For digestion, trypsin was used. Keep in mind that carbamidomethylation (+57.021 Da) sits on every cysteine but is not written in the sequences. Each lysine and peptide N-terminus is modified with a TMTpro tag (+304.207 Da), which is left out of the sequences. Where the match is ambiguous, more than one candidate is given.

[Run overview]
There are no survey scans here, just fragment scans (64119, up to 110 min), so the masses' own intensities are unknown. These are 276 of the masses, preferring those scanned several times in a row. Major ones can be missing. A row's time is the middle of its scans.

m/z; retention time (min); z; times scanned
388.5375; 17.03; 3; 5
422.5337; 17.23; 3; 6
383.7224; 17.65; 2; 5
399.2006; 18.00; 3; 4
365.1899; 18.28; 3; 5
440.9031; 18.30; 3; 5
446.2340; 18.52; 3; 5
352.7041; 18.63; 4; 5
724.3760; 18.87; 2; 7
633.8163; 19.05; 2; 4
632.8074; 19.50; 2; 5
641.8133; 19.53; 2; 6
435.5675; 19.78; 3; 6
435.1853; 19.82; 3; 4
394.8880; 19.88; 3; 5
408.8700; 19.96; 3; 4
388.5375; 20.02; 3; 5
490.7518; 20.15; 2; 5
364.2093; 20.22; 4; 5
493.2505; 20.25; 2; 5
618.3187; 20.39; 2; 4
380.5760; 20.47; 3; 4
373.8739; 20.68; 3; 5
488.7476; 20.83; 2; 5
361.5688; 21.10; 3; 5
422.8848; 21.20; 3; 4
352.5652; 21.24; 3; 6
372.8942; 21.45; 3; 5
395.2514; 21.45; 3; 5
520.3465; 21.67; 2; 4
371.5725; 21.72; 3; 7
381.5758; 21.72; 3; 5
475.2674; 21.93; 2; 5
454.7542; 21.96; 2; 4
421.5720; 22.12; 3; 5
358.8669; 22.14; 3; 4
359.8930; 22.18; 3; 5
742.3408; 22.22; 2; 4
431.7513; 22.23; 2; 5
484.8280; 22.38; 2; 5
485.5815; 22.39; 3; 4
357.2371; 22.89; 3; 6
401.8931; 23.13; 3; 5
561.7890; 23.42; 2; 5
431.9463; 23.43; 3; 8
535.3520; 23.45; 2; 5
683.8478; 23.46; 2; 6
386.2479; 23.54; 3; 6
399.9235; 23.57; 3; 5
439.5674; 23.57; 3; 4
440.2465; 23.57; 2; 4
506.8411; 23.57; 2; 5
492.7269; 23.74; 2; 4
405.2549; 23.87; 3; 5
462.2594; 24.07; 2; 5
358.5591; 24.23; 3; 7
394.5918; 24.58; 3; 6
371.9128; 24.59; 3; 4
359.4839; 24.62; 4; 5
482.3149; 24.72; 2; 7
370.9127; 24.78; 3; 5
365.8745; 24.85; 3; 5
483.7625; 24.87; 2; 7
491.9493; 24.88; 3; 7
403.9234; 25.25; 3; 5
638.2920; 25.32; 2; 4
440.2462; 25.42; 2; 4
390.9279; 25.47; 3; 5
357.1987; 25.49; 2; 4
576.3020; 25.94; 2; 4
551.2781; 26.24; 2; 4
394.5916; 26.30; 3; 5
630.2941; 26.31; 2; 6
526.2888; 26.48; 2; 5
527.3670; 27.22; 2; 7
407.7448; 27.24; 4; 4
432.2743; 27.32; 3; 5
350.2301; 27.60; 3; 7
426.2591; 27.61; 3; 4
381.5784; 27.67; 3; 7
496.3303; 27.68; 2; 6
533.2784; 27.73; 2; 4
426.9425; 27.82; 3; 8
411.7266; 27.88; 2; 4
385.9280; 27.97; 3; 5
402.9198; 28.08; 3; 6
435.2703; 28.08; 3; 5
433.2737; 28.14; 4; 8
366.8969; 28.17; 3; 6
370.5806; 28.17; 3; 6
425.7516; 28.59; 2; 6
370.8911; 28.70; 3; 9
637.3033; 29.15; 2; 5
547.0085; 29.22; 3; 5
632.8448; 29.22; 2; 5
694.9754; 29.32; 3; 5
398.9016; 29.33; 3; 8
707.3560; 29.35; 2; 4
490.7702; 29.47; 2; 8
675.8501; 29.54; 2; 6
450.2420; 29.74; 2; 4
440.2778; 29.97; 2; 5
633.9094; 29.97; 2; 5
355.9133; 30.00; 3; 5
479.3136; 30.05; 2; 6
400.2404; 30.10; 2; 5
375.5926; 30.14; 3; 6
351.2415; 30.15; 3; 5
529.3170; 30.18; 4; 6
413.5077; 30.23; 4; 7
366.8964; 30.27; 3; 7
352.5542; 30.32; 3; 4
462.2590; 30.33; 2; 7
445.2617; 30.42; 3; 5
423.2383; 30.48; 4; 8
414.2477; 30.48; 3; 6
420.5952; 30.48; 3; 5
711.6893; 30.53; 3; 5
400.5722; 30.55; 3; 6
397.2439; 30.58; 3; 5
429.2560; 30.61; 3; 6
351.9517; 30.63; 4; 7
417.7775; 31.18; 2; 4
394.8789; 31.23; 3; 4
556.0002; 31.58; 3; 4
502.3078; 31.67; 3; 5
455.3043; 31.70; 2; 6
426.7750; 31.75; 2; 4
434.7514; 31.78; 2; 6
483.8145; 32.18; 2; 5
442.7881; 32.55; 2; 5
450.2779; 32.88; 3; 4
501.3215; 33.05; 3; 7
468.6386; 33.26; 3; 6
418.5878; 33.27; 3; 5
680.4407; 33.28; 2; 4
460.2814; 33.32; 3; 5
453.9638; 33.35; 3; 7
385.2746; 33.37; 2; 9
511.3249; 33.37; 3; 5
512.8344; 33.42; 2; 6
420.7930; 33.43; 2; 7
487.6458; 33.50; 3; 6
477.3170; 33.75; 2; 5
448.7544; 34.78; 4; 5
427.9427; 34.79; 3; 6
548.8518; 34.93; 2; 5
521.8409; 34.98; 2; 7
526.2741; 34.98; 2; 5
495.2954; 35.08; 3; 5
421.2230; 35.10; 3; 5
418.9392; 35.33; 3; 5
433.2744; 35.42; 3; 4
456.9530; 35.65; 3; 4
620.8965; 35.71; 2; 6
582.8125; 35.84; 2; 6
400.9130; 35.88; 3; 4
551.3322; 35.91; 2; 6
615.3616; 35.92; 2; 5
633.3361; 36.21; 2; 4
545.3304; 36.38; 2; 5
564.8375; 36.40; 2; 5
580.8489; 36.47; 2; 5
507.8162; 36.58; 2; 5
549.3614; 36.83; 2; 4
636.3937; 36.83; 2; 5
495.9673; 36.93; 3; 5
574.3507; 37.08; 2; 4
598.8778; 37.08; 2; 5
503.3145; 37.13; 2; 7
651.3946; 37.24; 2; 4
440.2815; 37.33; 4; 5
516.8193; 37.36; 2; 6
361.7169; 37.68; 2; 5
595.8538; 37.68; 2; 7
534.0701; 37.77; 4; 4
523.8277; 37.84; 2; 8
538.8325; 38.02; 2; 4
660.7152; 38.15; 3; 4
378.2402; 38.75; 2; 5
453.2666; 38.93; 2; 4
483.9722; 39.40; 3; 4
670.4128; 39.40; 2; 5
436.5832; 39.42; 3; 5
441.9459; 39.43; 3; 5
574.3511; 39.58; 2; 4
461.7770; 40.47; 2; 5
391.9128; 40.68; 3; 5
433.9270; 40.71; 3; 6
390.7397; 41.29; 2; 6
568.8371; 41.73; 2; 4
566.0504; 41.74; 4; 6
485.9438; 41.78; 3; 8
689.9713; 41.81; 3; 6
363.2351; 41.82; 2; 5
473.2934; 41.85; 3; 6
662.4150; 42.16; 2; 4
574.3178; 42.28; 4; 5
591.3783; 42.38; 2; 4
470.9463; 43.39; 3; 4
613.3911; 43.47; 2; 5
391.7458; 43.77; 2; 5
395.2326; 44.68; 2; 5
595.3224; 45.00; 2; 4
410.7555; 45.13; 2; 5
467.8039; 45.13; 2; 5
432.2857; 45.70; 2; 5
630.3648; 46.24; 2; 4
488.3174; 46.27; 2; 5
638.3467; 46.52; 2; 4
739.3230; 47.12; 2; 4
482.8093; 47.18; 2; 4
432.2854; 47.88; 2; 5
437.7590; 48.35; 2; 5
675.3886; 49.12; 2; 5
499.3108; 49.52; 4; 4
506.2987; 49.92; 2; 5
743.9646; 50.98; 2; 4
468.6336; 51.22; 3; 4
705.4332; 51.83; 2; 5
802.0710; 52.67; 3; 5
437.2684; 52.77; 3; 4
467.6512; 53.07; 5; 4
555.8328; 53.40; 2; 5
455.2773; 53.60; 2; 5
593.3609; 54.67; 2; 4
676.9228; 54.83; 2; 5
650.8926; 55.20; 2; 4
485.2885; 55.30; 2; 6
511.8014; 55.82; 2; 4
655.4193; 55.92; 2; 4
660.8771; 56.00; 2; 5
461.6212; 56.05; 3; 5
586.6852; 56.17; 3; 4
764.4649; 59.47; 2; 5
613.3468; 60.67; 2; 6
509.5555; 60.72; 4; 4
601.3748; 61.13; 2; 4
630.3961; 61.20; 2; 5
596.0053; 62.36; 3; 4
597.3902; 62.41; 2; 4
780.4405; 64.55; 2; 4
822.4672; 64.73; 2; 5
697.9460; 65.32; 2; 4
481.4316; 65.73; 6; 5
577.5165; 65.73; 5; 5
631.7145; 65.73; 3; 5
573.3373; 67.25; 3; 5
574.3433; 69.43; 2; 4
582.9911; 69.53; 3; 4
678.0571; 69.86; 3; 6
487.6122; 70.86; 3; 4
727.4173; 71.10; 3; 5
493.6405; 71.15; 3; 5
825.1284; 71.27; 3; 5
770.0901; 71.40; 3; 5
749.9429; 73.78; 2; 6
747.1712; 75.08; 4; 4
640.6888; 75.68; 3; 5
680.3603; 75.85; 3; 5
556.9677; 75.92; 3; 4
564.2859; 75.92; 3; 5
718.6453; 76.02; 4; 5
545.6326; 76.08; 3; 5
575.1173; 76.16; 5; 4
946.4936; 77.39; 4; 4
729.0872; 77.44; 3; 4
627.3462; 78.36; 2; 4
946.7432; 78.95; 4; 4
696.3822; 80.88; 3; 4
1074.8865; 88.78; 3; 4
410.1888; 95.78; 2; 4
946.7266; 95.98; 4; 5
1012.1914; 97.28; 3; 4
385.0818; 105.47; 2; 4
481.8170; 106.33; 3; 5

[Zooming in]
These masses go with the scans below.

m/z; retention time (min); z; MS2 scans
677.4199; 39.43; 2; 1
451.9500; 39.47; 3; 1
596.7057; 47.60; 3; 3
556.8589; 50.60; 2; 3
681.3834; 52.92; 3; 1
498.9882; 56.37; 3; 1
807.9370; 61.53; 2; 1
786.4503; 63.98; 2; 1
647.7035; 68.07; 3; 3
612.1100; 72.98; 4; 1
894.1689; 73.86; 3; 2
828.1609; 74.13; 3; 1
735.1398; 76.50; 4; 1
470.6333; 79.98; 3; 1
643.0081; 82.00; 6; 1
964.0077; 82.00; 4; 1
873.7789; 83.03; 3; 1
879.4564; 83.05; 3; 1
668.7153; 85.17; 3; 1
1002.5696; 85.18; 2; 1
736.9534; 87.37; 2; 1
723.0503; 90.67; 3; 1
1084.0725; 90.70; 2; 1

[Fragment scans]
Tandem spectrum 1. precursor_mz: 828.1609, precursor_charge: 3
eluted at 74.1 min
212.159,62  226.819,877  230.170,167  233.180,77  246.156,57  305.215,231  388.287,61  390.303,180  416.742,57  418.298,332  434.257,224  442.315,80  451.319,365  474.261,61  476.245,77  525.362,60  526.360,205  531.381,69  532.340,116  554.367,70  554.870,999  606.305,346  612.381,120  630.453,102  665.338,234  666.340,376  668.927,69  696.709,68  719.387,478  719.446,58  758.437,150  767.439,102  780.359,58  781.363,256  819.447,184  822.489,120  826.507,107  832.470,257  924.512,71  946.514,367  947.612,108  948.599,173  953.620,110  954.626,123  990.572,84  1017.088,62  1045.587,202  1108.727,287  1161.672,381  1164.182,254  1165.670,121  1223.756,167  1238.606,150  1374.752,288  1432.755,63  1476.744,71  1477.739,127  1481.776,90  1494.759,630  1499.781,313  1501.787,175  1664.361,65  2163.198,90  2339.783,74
Ion assignments: 451.319 y1 +K | 442.315 y2++ +K | 526.360 y4++ +PA | 1108.727 y5 +G | 554.870 y5++ | 1223.756 y6 +D | 612.381 y6++ | 668.927 y7++ +L | 719.446 y8++ +T | 434.257 b1 +E | 606.305 b3 +GD | 719.387 b4 +L | 832.470 b5 +L | 946.514 b6 +N | 1045.587 b7 +V | 1374.752 b10 +TLD | 822.489 parent-NH3+++ | 305.215 whole tag
Best candidate: EGDLLNVTLDGPAKK (very high, 99%)

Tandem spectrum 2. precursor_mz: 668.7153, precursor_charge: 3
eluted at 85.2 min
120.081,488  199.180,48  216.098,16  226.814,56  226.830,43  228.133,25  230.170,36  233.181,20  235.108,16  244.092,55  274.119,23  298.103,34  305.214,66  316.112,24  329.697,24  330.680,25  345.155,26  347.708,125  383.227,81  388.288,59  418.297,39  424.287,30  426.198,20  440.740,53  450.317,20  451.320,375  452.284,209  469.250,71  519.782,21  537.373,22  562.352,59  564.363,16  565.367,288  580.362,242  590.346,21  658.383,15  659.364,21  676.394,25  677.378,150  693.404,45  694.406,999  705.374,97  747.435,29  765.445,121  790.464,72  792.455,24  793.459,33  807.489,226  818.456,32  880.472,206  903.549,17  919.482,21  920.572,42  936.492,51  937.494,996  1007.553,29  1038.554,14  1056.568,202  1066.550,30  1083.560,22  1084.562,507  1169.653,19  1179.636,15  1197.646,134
Ion assignments: 451.320 y1 +K | 580.362 y2 +E | 347.708 y3++ +N | 807.489 y4 +I | 920.572 y5 +L | 452.284 b1 +F | 565.367 b2 +I | 694.406 b3 +E | 765.445 b4 +A | 880.472 b5 +D | 937.494 b6 +G | 1084.562 b7 +F | 1197.646 b8 +L | 562.352 y2-H2O | 677.378 y3-NH3 | 790.464 y4-NH3 | 903.549 y5-NH3 | 676.394 b3-H2O | 747.435 b4-H2O | 919.482 b6-H2O | 1066.550 b7-H2O | 1179.636 b8-H2O | 424.287 a1 | 537.373 a2 | 1056.568 a7 | 1169.653 a8 | 216.098 internal NE-CO | 228.133 internal IN | 244.092 internal NE | 298.103 internal EAD-H2O | 316.112 internal EAD | 120.081 Imm-F | 305.214 whole tag
Best candidate: FIEADGFLINEK (very high, 99%)

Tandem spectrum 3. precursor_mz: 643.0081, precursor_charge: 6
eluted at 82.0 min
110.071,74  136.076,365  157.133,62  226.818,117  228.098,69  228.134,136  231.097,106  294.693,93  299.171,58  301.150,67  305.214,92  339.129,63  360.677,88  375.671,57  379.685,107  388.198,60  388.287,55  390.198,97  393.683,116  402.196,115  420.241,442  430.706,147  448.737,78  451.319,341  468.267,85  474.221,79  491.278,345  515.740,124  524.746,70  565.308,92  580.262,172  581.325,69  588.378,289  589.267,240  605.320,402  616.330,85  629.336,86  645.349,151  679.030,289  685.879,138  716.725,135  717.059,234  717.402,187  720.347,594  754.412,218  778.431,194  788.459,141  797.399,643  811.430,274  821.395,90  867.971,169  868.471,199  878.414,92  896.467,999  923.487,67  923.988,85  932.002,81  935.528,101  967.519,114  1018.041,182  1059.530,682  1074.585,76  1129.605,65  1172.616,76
Ion assignments: 451.319 y1 +K | 588.378 y2 +H | 294.693 y2++ | 788.459 y4 +AE | 935.528 y5 +F | 468.267 y5++ | 1129.605 y7 +GH | 565.308 y7++ | 629.336 y8++ +Q | 685.879 y9++ +L | 754.412 y10++ +H | 811.430 y11++ +N | 867.971 y12++ +I | 932.002 y13++ +Q | 967.519 y14++ +A | 645.349 y14+++ | 1018.041 y15++ +T | 679.030 y15+++ | 1074.585 y16++ +L | 716.725 y16+++ | 420.241 b1 +D | 491.278 b2 +A | 605.320 b3 +N | 720.347 b4 +D | 821.395 b5 +T | 878.414 b6 +G | 923.487 y13-NH3++ | 228.134 internal VQ | 231.097 internal TE | 299.171 internal QVA | 301.150 internal TAQ | 110.071 Imm-H | 305.214 whole tag | 717.059 y16+++ iso1 | 868.471 y12++ iso1 | 923.988 y13-NH3++ iso1
Best candidate: DANDTGSTEVQVALLTAQINHLQGHFAEHK (very high, 99%)

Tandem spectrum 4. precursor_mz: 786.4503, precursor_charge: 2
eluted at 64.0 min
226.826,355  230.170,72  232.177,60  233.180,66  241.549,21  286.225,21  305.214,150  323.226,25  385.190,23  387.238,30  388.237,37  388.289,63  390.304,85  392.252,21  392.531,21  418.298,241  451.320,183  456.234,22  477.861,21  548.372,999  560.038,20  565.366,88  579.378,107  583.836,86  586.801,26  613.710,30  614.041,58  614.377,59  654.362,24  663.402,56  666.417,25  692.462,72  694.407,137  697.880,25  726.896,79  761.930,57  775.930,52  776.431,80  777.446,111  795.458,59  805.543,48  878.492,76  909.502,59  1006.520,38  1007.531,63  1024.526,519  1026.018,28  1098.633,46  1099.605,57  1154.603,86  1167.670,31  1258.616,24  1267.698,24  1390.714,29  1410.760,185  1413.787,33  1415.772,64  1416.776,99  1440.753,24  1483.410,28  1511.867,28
Ion assignments: 451.320 y1 +K | 548.372 y2 +P | 663.402 y3 +D | 777.446 y4 +N | 878.492 y5 +T | 1007.531 y6 +E | 1154.603 y7 +F | 418.298 b1 +L | 565.366 b2 +F | 694.407 b3 +E | 795.458 b4 +T | 909.502 b5 +N | 1024.526 b6 +D | 1006.520 b6-H2O | 390.304 a1 | 666.417 a3 | 305.214 whole tag
Best candidate: LFETNDPK (very high, 99%)

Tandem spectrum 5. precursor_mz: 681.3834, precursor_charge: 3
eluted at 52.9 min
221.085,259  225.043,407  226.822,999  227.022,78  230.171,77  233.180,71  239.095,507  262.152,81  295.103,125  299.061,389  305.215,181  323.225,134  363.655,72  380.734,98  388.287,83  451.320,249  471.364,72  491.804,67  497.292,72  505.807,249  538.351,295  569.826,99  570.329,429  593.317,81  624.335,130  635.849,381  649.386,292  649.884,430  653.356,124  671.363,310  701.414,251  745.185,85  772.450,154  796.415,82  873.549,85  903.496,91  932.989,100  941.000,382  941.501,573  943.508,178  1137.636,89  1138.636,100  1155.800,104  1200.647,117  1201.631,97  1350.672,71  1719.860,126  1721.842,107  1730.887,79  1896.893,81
Ion assignments: 451.320 y1 +K | 538.351 y2 +S | 701.414 y3 +Y | 772.450 y4 +A | 903.496 y5 +M | 380.734 b4++ | 873.549 b5 +L | 505.807 b6++ +H | 570.329 b7++ +E | 635.849 b8++ +M | 671.363 b9++ +A | 796.415 b11++ +YS | 497.292 b6-NH3++ | 305.215 whole tag
Best candidate: IRGELHEMAYSK (very high, 99%)

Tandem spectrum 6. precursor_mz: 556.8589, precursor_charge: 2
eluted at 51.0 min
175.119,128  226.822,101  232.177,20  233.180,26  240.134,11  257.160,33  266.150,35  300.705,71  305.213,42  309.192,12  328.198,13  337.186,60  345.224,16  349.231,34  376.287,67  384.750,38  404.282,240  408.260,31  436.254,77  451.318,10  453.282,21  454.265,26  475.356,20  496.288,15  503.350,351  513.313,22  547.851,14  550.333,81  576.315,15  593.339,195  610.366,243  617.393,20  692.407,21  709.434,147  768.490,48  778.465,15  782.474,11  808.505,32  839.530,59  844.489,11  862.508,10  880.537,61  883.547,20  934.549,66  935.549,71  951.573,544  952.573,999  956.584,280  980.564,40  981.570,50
Ion assignments: 175.119 y1 +R | 345.224 y3 +AV | 513.313 y5 +PA | 257.160 y5++ | 610.366 y6 +P | 709.434 y7 +V | 404.282 b1 +V | 503.350 b2 +V | 768.490 b5 +PPA | 839.530 b6 +A | 328.198 y3-NH3 | 496.288 y5-NH3 | 593.339 y6-NH3 | 692.407 y7-NH3 | 376.287 a1 | 475.356 a2 | 547.851 parent-H2O++ | 240.134 internal PAA | 266.150 internal PPA | 337.186 internal PPAA | 436.254 internal PPAAV | 305.213 whole tag
Best candidate: VVPPAAVR (high, 95%)

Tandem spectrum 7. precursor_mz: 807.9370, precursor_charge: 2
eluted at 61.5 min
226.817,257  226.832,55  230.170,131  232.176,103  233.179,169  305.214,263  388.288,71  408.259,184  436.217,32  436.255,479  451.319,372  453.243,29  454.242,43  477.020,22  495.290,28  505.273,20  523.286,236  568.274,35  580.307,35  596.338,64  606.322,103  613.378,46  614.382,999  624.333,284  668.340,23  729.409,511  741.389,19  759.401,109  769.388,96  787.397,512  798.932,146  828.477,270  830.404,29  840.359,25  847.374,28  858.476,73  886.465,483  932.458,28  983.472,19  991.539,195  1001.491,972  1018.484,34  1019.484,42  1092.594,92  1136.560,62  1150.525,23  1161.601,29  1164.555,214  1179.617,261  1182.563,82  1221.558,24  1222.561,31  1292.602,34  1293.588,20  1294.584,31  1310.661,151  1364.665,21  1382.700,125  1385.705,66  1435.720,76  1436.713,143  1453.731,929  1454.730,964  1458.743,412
Ion assignments: 451.319 y1 +K | 614.382 y2 +Y | 729.409 y3 +D | 828.477 y4 +V | 991.539 y5 +Y | 1092.594 y6 +T | 1179.617 y7 +S | 436.255 b1 +M | 523.286 b2 +S | 624.333 b3 +T | 787.397 b4 +Y | 886.465 b5 +V | 1001.491 b6 +D | 1164.555 b7 +Y | 1161.601 y7-H2O | 505.273 b2-H2O | 606.322 b3-H2O | 769.388 b4-H2O | 983.472 b6-H2O | 408.259 a1 | 495.290 a2 | 596.338 a3 | 759.401 a4 | 858.476 a5 | 1136.560 a7 | 798.932 parent-H2O++ | 305.214 whole tag
Best candidate: MSTYVDYK (very high, 99%)

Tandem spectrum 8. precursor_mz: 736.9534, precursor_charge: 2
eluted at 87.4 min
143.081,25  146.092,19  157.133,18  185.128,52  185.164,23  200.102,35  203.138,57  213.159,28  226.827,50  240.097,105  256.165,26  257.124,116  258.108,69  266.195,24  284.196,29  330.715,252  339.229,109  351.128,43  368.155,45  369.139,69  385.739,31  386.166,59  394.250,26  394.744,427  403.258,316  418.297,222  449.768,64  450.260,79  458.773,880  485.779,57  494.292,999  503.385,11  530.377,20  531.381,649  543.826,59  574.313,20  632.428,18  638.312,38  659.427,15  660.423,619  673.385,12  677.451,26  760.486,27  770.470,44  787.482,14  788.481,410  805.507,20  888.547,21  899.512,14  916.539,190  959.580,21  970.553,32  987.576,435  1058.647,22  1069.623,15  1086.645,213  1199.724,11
Ion assignments: 203.138 y2 +AL | 418.297 b1 +L | 531.381 b2 +I | 660.423 b3 +E | 788.481 b4 +Q | 916.539 b5 +Q | 987.576 b6 +A | 1086.645 b7 +V | 1199.724 b8 +I | 185.128 y2-H2O | 256.165 y3-H2O | 770.470 b4-H2O | 899.512 b5-NH3 | 970.553 b6-NH3 | 1069.623 b7-NH3 | 503.385 a2 | 632.428 a3 | 760.486 a4 | 888.547 a5 | 959.580 a6 | 1058.647 a7 | 143.081 internal AA | 185.164 internal VI-CO | 200.102 internal QA | 213.159 internal VI | 240.097 internal EQ-H2O | 257.124 internal QQ | 258.108 internal EQ | 284.196 internal AVI | 368.155 internal EQQ-H2O | 386.166 internal EQQ
Best candidate: LIEQQAVIAAL (very high, 99%)

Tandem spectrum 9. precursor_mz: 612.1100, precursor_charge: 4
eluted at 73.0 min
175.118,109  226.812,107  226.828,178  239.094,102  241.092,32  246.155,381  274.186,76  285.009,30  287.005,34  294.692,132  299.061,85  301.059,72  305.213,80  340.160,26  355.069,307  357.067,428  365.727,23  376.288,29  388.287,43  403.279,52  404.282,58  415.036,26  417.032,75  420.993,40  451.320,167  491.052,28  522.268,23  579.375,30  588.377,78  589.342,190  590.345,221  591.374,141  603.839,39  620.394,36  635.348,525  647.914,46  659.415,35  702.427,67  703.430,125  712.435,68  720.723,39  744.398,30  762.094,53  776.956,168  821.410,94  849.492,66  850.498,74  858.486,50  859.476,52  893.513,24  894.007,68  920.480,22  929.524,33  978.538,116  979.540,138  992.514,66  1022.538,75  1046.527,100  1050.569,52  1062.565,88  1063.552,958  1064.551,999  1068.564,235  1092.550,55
Ion assignments: 451.320 y1 +K | 588.377 y2 +H | 294.692 y2++ | 659.415 y3 +A | 365.727 y4++ +A | 893.513 y5 +Y | 620.394 b3 +TTI | 591.374 b5++ +EK | 647.914 b6++ +I | 712.435 b7++ +E | 776.956 b8++ +E | 858.486 b9++ +Y | 894.007 b10++ +A | 929.524 b11++ +A | 703.430 b7-H2O++ | 305.213 whole tag
Best candidate: TTIEKIEEYAAHK (very high, 99%)
Another precursor seems to contribute: VADLFEAR, 2+, precursor 612.85. Ions: 175.118 y1 | 246.155 y2 | 522.268 y4 | 590.345 b3 | 635.348 y5 | 821.410 y7 | 850.498 b5 | 979.540 b6

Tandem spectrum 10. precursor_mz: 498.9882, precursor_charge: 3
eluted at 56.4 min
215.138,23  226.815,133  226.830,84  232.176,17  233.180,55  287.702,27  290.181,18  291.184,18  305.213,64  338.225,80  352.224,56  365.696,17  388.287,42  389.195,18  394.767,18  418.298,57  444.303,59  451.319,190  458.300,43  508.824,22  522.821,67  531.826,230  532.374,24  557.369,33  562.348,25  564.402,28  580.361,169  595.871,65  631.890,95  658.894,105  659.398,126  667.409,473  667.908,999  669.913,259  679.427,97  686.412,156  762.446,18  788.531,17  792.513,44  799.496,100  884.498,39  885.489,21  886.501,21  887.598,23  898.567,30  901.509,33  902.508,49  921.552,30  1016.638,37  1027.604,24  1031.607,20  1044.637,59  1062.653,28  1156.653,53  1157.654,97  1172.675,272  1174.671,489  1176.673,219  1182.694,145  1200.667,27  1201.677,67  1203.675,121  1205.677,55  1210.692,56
Ion assignments: 451.319 y1 +K | 580.361 y2 +E | 679.427 y3 +V | 792.513 y4 +I | 921.552 y5 +E | 418.298 b1 +L | 287.702 b2++ +R | 352.224 b3++ +E | 458.300 b5++ +IV | 1044.637 b6 +E | 522.821 b6++ | 562.348 y2-H2O | 557.369 b2-NH3 | 686.412 b3-NH3 | 799.496 b4-NH3 | 898.567 b5-NH3 | 1027.604 b6-NH3 | 1016.638 a6 | 305.213 whole tag
Best candidate: LREIVEK (very high, 99%)

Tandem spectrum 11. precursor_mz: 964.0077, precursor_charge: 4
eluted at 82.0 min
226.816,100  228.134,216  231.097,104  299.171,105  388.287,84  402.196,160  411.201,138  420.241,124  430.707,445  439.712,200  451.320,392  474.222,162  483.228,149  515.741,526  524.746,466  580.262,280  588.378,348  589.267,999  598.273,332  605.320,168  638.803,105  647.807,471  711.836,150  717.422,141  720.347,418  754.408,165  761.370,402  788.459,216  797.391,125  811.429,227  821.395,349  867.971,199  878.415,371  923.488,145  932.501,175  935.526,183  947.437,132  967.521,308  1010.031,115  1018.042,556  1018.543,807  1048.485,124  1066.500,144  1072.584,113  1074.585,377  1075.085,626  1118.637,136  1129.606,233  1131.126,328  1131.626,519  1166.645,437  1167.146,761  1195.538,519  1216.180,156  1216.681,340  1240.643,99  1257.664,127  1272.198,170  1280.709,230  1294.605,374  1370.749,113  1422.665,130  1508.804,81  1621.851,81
Same neutral mass as scan 3, at another charge and at about the same time. Recurring here: that scan's y5, y7, y10++, y11++, y12++, y14++, y15++ and y16++.
Ion assignments: 451.320 y1 +K | 588.378 y2 +H | 717.422 y3 +E | 788.459 y4 +A | 935.526 y5 +F | 1072.584 y6 +H | 1129.606 y7 +G | 1257.664 y8 +Q | 1370.749 y9 +L | 754.408 y10++ +H | 1621.851 y11 +N | 811.429 y11++ | 867.971 y12++ +I | 967.521 y14++ +AQ | 1018.042 y15++ +T | 1074.585 y16++ +L | 1131.126 y17++ +L | 1166.645 y18++ +A | 1216.180 y19++ +V | 420.241 b1 +D | 605.320 b3 +AN | 720.347 b4 +D | 821.395 b5 +T | 878.415 b6 +G | 1066.500 b8 +ST | 1195.538 b9 +E | 1294.605 b10 +V | 1422.665 b11 +Q | 1240.643 y8-NH3 | 923.488 y13-NH3++ | 947.437 b7-H2O | 1048.485 b8-H2O | 228.134 internal VQ | 231.097 internal TE | 299.171 internal QVA | 1018.543 y15++ iso1 | 1075.085 y16++ iso1 | 1131.626 y17++ iso1 | 1167.146 y18++ iso1 | 1216.681 y19++ iso1
Best candidate: DANDTGSTEVQVALLTAQINHLQGHFAEHK (very high, 99%)

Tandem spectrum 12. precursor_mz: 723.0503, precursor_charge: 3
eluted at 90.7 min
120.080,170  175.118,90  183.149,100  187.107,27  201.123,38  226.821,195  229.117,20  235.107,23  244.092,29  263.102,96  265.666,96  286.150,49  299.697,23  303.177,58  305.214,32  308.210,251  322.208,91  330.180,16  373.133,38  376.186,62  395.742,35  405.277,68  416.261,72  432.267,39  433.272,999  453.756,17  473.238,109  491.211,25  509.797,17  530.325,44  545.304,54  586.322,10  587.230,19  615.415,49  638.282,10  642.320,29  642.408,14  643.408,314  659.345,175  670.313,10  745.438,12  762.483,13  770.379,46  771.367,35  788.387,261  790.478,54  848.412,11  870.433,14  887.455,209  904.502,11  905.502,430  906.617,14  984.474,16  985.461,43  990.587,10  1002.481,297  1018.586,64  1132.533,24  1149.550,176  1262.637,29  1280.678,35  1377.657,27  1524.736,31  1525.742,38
Ion assignments: 175.118 y1 +R | 303.177 y2 +Q | 416.261 y3 +I | 545.304 y4 +E | 659.345 y5 +N | 330.180 y5++ | 788.387 y6 +E | 887.455 y7 +V | 1002.481 y8 +D | 1149.550 y9 +F | 1262.637 y10 +L | 1377.657 y11 +D | 1524.736 y12 +F | 433.272 b1 +Q | 530.325 b2 +P | 643.408 b3 +I | 790.478 b4 +F | 905.502 b5 +D | 1018.586 b6 +L | 1280.678 b8 +FD | 286.150 y2-NH3 | 642.320 y5-NH3 | 770.379 y6-H2O | 771.367 y6-NH3 | 870.433 y7-NH3 | 984.474 y8-H2O | 985.461 y8-NH3 | 1132.533 y9-NH3 | 405.277 a1 | 615.415 a3 | 762.483 a4 | 990.587 a6 | 201.123 internal DL-CO | 229.117 internal DL | 235.107 internal FD-CO | 244.092 internal EN | 263.102 internal FD | 373.133 internal ENE | 376.186 internal IFD | 473.238 internal PIFD | 491.211 internal DLFD | 586.322 internal PIFDL | 120.080 Imm-F | 305.214 whole tag | 1525.742 y12 iso1
Best candidate: QPIFDLFDVENEIQR (very high, 99%)

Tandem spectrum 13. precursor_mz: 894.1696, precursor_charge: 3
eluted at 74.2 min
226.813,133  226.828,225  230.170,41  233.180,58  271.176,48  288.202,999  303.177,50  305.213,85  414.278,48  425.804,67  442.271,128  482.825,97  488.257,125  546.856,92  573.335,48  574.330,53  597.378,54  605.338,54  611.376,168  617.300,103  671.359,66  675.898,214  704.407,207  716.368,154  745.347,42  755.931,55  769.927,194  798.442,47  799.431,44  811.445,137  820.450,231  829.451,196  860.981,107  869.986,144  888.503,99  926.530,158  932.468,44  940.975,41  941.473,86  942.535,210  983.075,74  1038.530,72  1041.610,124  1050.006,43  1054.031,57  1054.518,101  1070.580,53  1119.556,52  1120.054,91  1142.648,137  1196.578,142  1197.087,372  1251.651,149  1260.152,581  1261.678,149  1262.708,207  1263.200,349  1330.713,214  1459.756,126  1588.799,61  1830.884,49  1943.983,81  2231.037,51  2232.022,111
Ion assignments: 488.257 y4 | 617.300 y5 +E | 716.368 y6 +V | 829.451 y7 +L | 942.535 y8 +L | 1041.610 y9 +V | 1142.648 y10 +T | 1330.713 y12 +GM | 1459.756 y13 +E | 1588.799 y14 +E | 1830.884 y16 +NQ | 1943.983 y17 +L | 425.804 b2++ +KL | 482.825 b3++ +N | 546.856 b4++ +Q | 611.376 b5++ +E | 675.898 b6++ +E | 704.407 b7++ +G | 769.927 b8++ +M | 820.450 b9++ +T | 869.986 b10++ +V | 926.530 b11++ +L | 983.075 b12++ +L | 811.445 y7-H2O | 860.981 b10-H2O++ | 305.213 whole tag
Best candidate: KLNQEEGMTVLLVEQNAR (very high, 99%)

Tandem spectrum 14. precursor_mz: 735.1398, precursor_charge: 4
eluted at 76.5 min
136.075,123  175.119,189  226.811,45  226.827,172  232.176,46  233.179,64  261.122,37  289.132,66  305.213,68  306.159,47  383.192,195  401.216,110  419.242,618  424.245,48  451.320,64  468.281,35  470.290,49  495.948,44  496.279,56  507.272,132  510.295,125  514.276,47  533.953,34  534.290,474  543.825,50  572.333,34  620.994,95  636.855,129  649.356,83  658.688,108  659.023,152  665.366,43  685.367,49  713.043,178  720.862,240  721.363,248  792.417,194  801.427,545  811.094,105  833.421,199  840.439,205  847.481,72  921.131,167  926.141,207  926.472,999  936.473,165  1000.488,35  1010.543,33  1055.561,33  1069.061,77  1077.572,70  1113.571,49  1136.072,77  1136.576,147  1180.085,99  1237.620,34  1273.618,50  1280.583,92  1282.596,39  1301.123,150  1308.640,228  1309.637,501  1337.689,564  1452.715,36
Ion assignments: 175.119 y1 +R | 306.159 y2 +M | 419.242 y3 +I | 801.427 y7 | 401.216 y7++ | 1077.572 y9 +LY | 1337.689 y11 +PY | 1452.715 y12 +D | 833.421 y14++ +GR | 811.094 y18+++ | 507.272 b2 +SD | 470.290 b3++ +K | 543.825 b4++ +F | 572.333 b5++ +G | 636.855 b6++ +E | 665.366 b7++ +G | 495.948 b8+++ +R | 534.290 b9+++ +D | 620.994 b11+++ +PY | 658.688 b12+++ +L | 1069.061 b13++ +Y | 713.043 b13+++ | 840.439 b17+++ | 289.132 y2-NH3 | 792.417 b9-NH3++ | 261.122 internal PY | 383.192 internal PGLD | 496.279 internal PGLDI | 136.075 Imm-Y | 305.213 whole tag | 659.023 b12+++ iso1
Best candidate: SDKFGEGRDPYLYPGLDIMR (very high, 99%)

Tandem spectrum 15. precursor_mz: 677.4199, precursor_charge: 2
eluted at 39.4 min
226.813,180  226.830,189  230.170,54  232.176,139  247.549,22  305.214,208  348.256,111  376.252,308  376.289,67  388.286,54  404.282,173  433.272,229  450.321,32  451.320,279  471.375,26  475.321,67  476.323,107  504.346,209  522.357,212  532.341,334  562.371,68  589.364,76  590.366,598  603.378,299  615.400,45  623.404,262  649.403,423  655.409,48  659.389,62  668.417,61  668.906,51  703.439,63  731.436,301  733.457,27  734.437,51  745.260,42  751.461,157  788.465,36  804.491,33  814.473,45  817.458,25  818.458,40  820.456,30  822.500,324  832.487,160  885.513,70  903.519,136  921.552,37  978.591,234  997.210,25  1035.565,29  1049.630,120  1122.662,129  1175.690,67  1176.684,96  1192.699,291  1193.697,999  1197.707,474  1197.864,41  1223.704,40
Ion assignments: 451.320 y1 +K | 522.357 y2 +A | 623.404 y3 +T | 751.461 y4 +Q | 822.500 y5 +A | 978.591 y7 +GV | 376.252 b1 +A | 433.272 b2 +G | 532.341 b3 +V | 603.378 b4 +A | 731.436 b5 +Q | 832.487 b6 +T | 903.519 b7 +A | 733.457 y4-H2O | 734.437 y4-NH3 | 804.491 y5-H2O | 814.473 b6-H2O | 885.513 b7-H2O | 348.256 a1 | 504.346 a3 | 703.439 a5 | 668.417 parent-H2O++ | 668.906 parent-NH3++ | 305.214 whole tag
Best candidate: AGVAQTAK (very high, 99%)

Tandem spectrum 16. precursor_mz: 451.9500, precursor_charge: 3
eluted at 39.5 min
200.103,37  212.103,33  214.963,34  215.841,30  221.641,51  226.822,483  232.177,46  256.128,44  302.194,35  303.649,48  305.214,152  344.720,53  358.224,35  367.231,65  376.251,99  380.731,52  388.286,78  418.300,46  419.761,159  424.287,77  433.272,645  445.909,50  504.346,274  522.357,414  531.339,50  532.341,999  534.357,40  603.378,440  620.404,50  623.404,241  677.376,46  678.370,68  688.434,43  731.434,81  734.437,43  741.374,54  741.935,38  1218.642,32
The same neutral mass as scan 15, in a different charge state and at about the same time. Shared peaks include scan 15's b1, b2, b3, b4, b5, y2 and y3.
Ion assignments: 522.357 y2 +AK | 623.404 y3 +T | 376.251 b1 +A | 433.272 b2 +G | 532.341 b3 +V | 603.378 b4 +A | 731.434 b5 +Q | 734.437 y4-NH3 | 367.231 y4-H2O++ | 504.346 a3 | 200.103 internal AQ | 305.214 whole tag
Best candidate: AGVAQTAK (very high, 99%)

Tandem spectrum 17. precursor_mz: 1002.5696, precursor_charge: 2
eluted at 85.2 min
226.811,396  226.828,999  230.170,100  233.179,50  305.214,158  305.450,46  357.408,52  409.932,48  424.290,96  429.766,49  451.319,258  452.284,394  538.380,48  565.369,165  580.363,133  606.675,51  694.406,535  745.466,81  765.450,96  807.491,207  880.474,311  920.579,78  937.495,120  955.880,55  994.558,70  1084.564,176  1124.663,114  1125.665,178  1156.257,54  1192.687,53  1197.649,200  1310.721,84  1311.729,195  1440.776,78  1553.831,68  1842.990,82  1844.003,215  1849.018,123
Same neutral mass as scan 2, at another charge and at about the same time. Recurring here: scan 2's b5, b6, b7, b8, y1, y2, y4 and y5.
Ion assignments: 451.319 y1 +K | 580.363 y2 +E | 807.491 y4 +IN | 920.579 y5 +L | 1124.663 y7 +GF | 452.284 b1 +F | 565.369 b2 +I | 694.406 b3 +E | 765.450 b4 +A | 880.474 b5 +D | 937.495 b6 +G | 1084.564 b7 +F | 1197.649 b8 +L | 1310.721 b9 +I | 1553.831 b11 +NE | 424.290 a1 | 305.214 whole tag
Best candidate: FIEADGFLINEK (very high, 99%)

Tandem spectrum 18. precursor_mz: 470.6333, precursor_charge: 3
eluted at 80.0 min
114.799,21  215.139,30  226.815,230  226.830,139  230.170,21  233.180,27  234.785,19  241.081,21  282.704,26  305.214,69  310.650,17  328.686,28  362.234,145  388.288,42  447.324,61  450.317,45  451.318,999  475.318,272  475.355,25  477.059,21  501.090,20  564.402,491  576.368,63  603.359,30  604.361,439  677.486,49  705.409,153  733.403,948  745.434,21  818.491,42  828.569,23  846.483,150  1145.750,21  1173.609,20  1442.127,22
Ion assignments: 451.318 y1 +K | 564.402 y2 +L | 282.704 y2++ | 677.486 y3 +L | 362.234 b1 +G | 475.318 b2 +L | 604.361 b3 +E | 733.403 b4 +E | 846.483 b5 +L | 447.324 a2 | 576.368 a3 | 705.409 a4 | 818.491 a5 | 305.214 whole tag
Best candidate: GLEELLK (very high, 98%)

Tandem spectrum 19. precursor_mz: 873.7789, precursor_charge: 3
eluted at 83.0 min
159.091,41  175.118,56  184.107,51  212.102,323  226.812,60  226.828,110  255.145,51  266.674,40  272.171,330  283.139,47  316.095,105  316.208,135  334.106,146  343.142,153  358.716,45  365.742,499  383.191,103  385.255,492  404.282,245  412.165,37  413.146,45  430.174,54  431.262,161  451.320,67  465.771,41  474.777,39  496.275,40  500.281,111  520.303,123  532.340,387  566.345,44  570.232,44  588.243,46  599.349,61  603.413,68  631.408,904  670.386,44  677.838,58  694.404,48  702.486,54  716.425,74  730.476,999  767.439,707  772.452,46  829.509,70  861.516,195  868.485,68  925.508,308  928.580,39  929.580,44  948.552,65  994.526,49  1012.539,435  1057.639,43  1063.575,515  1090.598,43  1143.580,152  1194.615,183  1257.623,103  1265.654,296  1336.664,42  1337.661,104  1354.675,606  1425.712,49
Ion assignments: 175.118 y1 +R | 272.171 y2 +P | 385.255 y3 +I | 500.281 y4 +D | 599.349 y5 +V | 670.386 y6 +A | 767.439 y7 +P | 868.485 y8 +T | 925.508 y9 +G | 1012.539 y10 +S | 1143.580 y11 +M | 1257.623 y12 +N | 1354.675 y13 +P | 677.838 y13++ | 1425.712 y14 +A | 404.282 b1 +V | 532.340 b2 +Q | 631.408 b3 +V | 730.476 b4 +V | 861.516 b5 +M | 948.552 b6 +S | 1063.575 b7 +D | 1194.615 b8 +M | 1265.654 b9 +A | 255.145 y2-NH3 | 994.526 y10-H2O | 1336.664 y13-H2O | 603.413 a3 | 702.486 a4 | 184.107 internal PN-CO | 212.102 internal PN | 283.139 internal APN | 316.095 internal MSD-H2O | 334.106 internal MSD | 343.142 internal PNM | 383.191 internal PAVD | 430.174 internal PNMS | 496.275 internal PAVDI | 588.243 internal PNMSGT
Best candidate: VQVVMSDMAPNMSGTPAVDIPR (very high, 99%)
Another precursor seems to contribute: SQPVLVQPGQTGAMNSTLWVGPEIQDK, 4+, precursor 872.97. Ions: 451.320 y1 | 520.303 b2 | 566.345 y2 | 694.404 y3 | 716.425 b4 | 829.509 b5 | 928.580 b6 | 1090.598 y7

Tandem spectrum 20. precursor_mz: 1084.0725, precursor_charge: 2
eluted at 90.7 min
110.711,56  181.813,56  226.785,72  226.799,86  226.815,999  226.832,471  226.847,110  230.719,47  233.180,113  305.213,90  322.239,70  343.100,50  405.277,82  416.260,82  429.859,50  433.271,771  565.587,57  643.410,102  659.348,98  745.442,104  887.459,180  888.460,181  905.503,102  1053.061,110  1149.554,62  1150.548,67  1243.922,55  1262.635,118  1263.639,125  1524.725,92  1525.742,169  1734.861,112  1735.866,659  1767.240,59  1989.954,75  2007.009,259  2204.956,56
Same neutral mass as scan 12, in a different charge state and at about the same time. The peaks in common include scan 12's b3, b5, y3, y5, y7, y9, y10 and y12.
Ion assignments: 416.260 y3 +IQR | 659.348 y5 +NE | 887.459 y7 +VE | 1149.554 y9 +FD | 1262.635 y10 +L | 1524.725 y12 +FD | 1734.861 y14 +PI | 433.271 b1 +Q | 643.410 b3 +PI | 905.503 b5 +FD | 1263.639 b8-NH3 | 405.277 a1 | 305.213 whole tag | 888.460 y7 iso1 | 1150.548 y9 iso1
Best candidate: QPIFDLFDVENEIQR (very high, 99%)

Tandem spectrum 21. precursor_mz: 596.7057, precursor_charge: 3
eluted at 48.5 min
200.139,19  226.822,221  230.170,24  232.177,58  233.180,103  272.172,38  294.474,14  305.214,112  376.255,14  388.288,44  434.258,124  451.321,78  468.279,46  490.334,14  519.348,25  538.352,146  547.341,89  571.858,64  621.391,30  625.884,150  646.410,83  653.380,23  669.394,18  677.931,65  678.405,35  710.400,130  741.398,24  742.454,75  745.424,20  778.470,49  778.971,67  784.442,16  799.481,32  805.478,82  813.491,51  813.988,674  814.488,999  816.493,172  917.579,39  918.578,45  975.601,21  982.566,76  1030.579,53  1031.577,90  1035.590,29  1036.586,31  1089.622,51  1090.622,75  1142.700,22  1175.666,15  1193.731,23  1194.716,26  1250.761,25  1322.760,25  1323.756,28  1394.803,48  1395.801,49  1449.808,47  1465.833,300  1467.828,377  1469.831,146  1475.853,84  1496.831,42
Ion assignments: 451.321 y1 +K | 538.352 y2 +S | 653.380 y3 +D | 710.400 y4 +G | 1142.700 y5 +K | 571.858 y5++ | 621.391 y6++ +V | 677.931 y7++ +L | 434.258 b1 +E | 547.341 b2 +L | 646.410 b3 +V | 1250.761 b6 +KGD | 625.884 b6++ | 669.394 b7++ +S | 519.348 a2 | 305.214 whole tag
Best candidate: ELVKGDSK (very high, 99%)

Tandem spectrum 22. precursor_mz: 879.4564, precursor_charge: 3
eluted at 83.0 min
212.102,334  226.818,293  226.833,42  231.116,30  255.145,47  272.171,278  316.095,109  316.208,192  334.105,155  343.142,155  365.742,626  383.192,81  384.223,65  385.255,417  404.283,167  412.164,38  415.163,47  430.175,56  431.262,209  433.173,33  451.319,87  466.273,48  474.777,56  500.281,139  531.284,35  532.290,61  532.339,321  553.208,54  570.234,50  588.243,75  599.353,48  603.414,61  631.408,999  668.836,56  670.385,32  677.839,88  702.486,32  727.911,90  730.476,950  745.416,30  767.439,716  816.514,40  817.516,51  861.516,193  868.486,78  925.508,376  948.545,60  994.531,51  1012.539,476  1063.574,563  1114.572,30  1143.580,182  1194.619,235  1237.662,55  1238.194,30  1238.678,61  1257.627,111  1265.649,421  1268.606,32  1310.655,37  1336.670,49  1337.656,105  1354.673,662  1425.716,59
Ion assignments: 272.171 y2 +PR | 385.255 y3 +I | 500.281 y4 +D | 599.353 y5 +V | 670.385 y6 +A | 767.439 y7 +P | 384.223 y7++ | 868.486 y8 +T | 925.508 y9 +G | 1012.539 y10 +S | 1143.580 y11 +M | 1257.627 y12 +N | 1354.673 y13 +P | 677.839 y13++ | 1425.716 y14 +A | 404.283 b1 +V | 532.339 b2 +Q | 631.408 b3 +V | 730.476 b4 +V | 861.516 b5 +M | 948.545 b6 +S | 1063.574 b7 +D | 255.145 y2-NH3 | 994.531 y10-H2O | 1336.670 y13-H2O | 1337.656 y13-NH3 | 668.836 y13-H2O++ | 603.414 a3 | 702.486 a4 | 212.102 internal PN | 231.116 internal VM | 316.095 internal MSD-H2O | 334.105 internal MSD | 343.142 internal PNM | 383.192 internal PAVD | 430.175 internal M[+15.9949]APN | 433.173 internal VMSD | 588.243 internal PNMSGT
Best candidate: VQVVMSDM[+15.9949]APNMSGTPAVDIPR picked at isotope +1 (high, 90%)

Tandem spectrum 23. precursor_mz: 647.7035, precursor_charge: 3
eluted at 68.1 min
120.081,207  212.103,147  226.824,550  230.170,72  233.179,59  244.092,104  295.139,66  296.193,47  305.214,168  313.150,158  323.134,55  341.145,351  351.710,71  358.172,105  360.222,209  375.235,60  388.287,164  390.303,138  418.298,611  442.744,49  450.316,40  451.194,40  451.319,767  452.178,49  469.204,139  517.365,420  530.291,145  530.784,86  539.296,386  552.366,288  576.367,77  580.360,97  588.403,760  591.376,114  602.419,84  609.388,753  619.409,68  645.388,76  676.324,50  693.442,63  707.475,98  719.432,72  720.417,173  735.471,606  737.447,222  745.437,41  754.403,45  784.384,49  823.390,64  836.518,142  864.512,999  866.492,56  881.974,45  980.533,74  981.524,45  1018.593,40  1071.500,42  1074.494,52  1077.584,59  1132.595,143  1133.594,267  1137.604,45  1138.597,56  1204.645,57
Ion assignments: 451.319 y1 +K | 552.366 y2 +T | 609.388 y3 +G | 737.447 y4 +Q | 866.492 y5 +E | 980.533 y7 +GG | 1077.584 y8 +P | 539.296 y8++ | 418.298 b1 +I | 517.365 b2 +V | 588.403 b3 +A | 735.471 b4 +F | 864.512 b5 +E | 1018.593 b7 +PG | 1204.645 b9 +GE | 591.376 y3-H2O | 296.193 y3-H2O++ | 719.432 y4-H2O | 720.417 y4-NH3 | 360.222 y4-H2O++ | 530.291 y8-H2O++ | 530.784 y8-NH3++ | 390.303 a1 | 707.475 a4 | 836.518 a5 | 212.103 internal PGG | 244.092 internal GGE | 341.145 internal EPGG | 469.204 internal PGGEQ | 120.081 Imm-F | 305.214 whole tag
Best candidate: IVAFEPGGEQGTK (very high, 99%)

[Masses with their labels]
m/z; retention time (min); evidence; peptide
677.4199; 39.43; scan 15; AGVAQTAK
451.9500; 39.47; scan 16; AGVAQTAK
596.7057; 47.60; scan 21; ELVKGDSK
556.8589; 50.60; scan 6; VVPPAAVR
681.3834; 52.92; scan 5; IRGELHEMAYSK
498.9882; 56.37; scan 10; LREIVEK
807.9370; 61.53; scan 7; MSTYVDYK
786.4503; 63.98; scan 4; LFETNDPK
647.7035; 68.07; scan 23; IVAFEPGGEQGTK
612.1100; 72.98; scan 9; TTIEKIEEYAAHK
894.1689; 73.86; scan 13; KLNQEEGMTVLLVEQNAR
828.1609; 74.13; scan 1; EGDLLNVTLDGPAKK
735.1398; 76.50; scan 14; SDKFGEGRDPYLYPGLDIMR
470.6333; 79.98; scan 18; GLEELLK
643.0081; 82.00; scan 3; DANDTGSTEVQVALLTAQINHLQGHFAEHK
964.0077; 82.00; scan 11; DANDTGSTEVQVALLTAQINHLQGHFAEHK
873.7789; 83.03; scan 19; VQVVMSDMAPNMSGTPAVDIPR
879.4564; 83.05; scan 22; VQVVMSDM[+15.9949]APNMSGTPAVDIPR picked at isotope +1
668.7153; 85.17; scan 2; FIEADGFLINEK
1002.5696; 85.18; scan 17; FIEADGFLINEK
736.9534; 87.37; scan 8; LIEQQAVIAAL
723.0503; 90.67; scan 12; QPIFDLFDVENEIQR
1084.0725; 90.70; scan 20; QPIFDLFDVENEIQR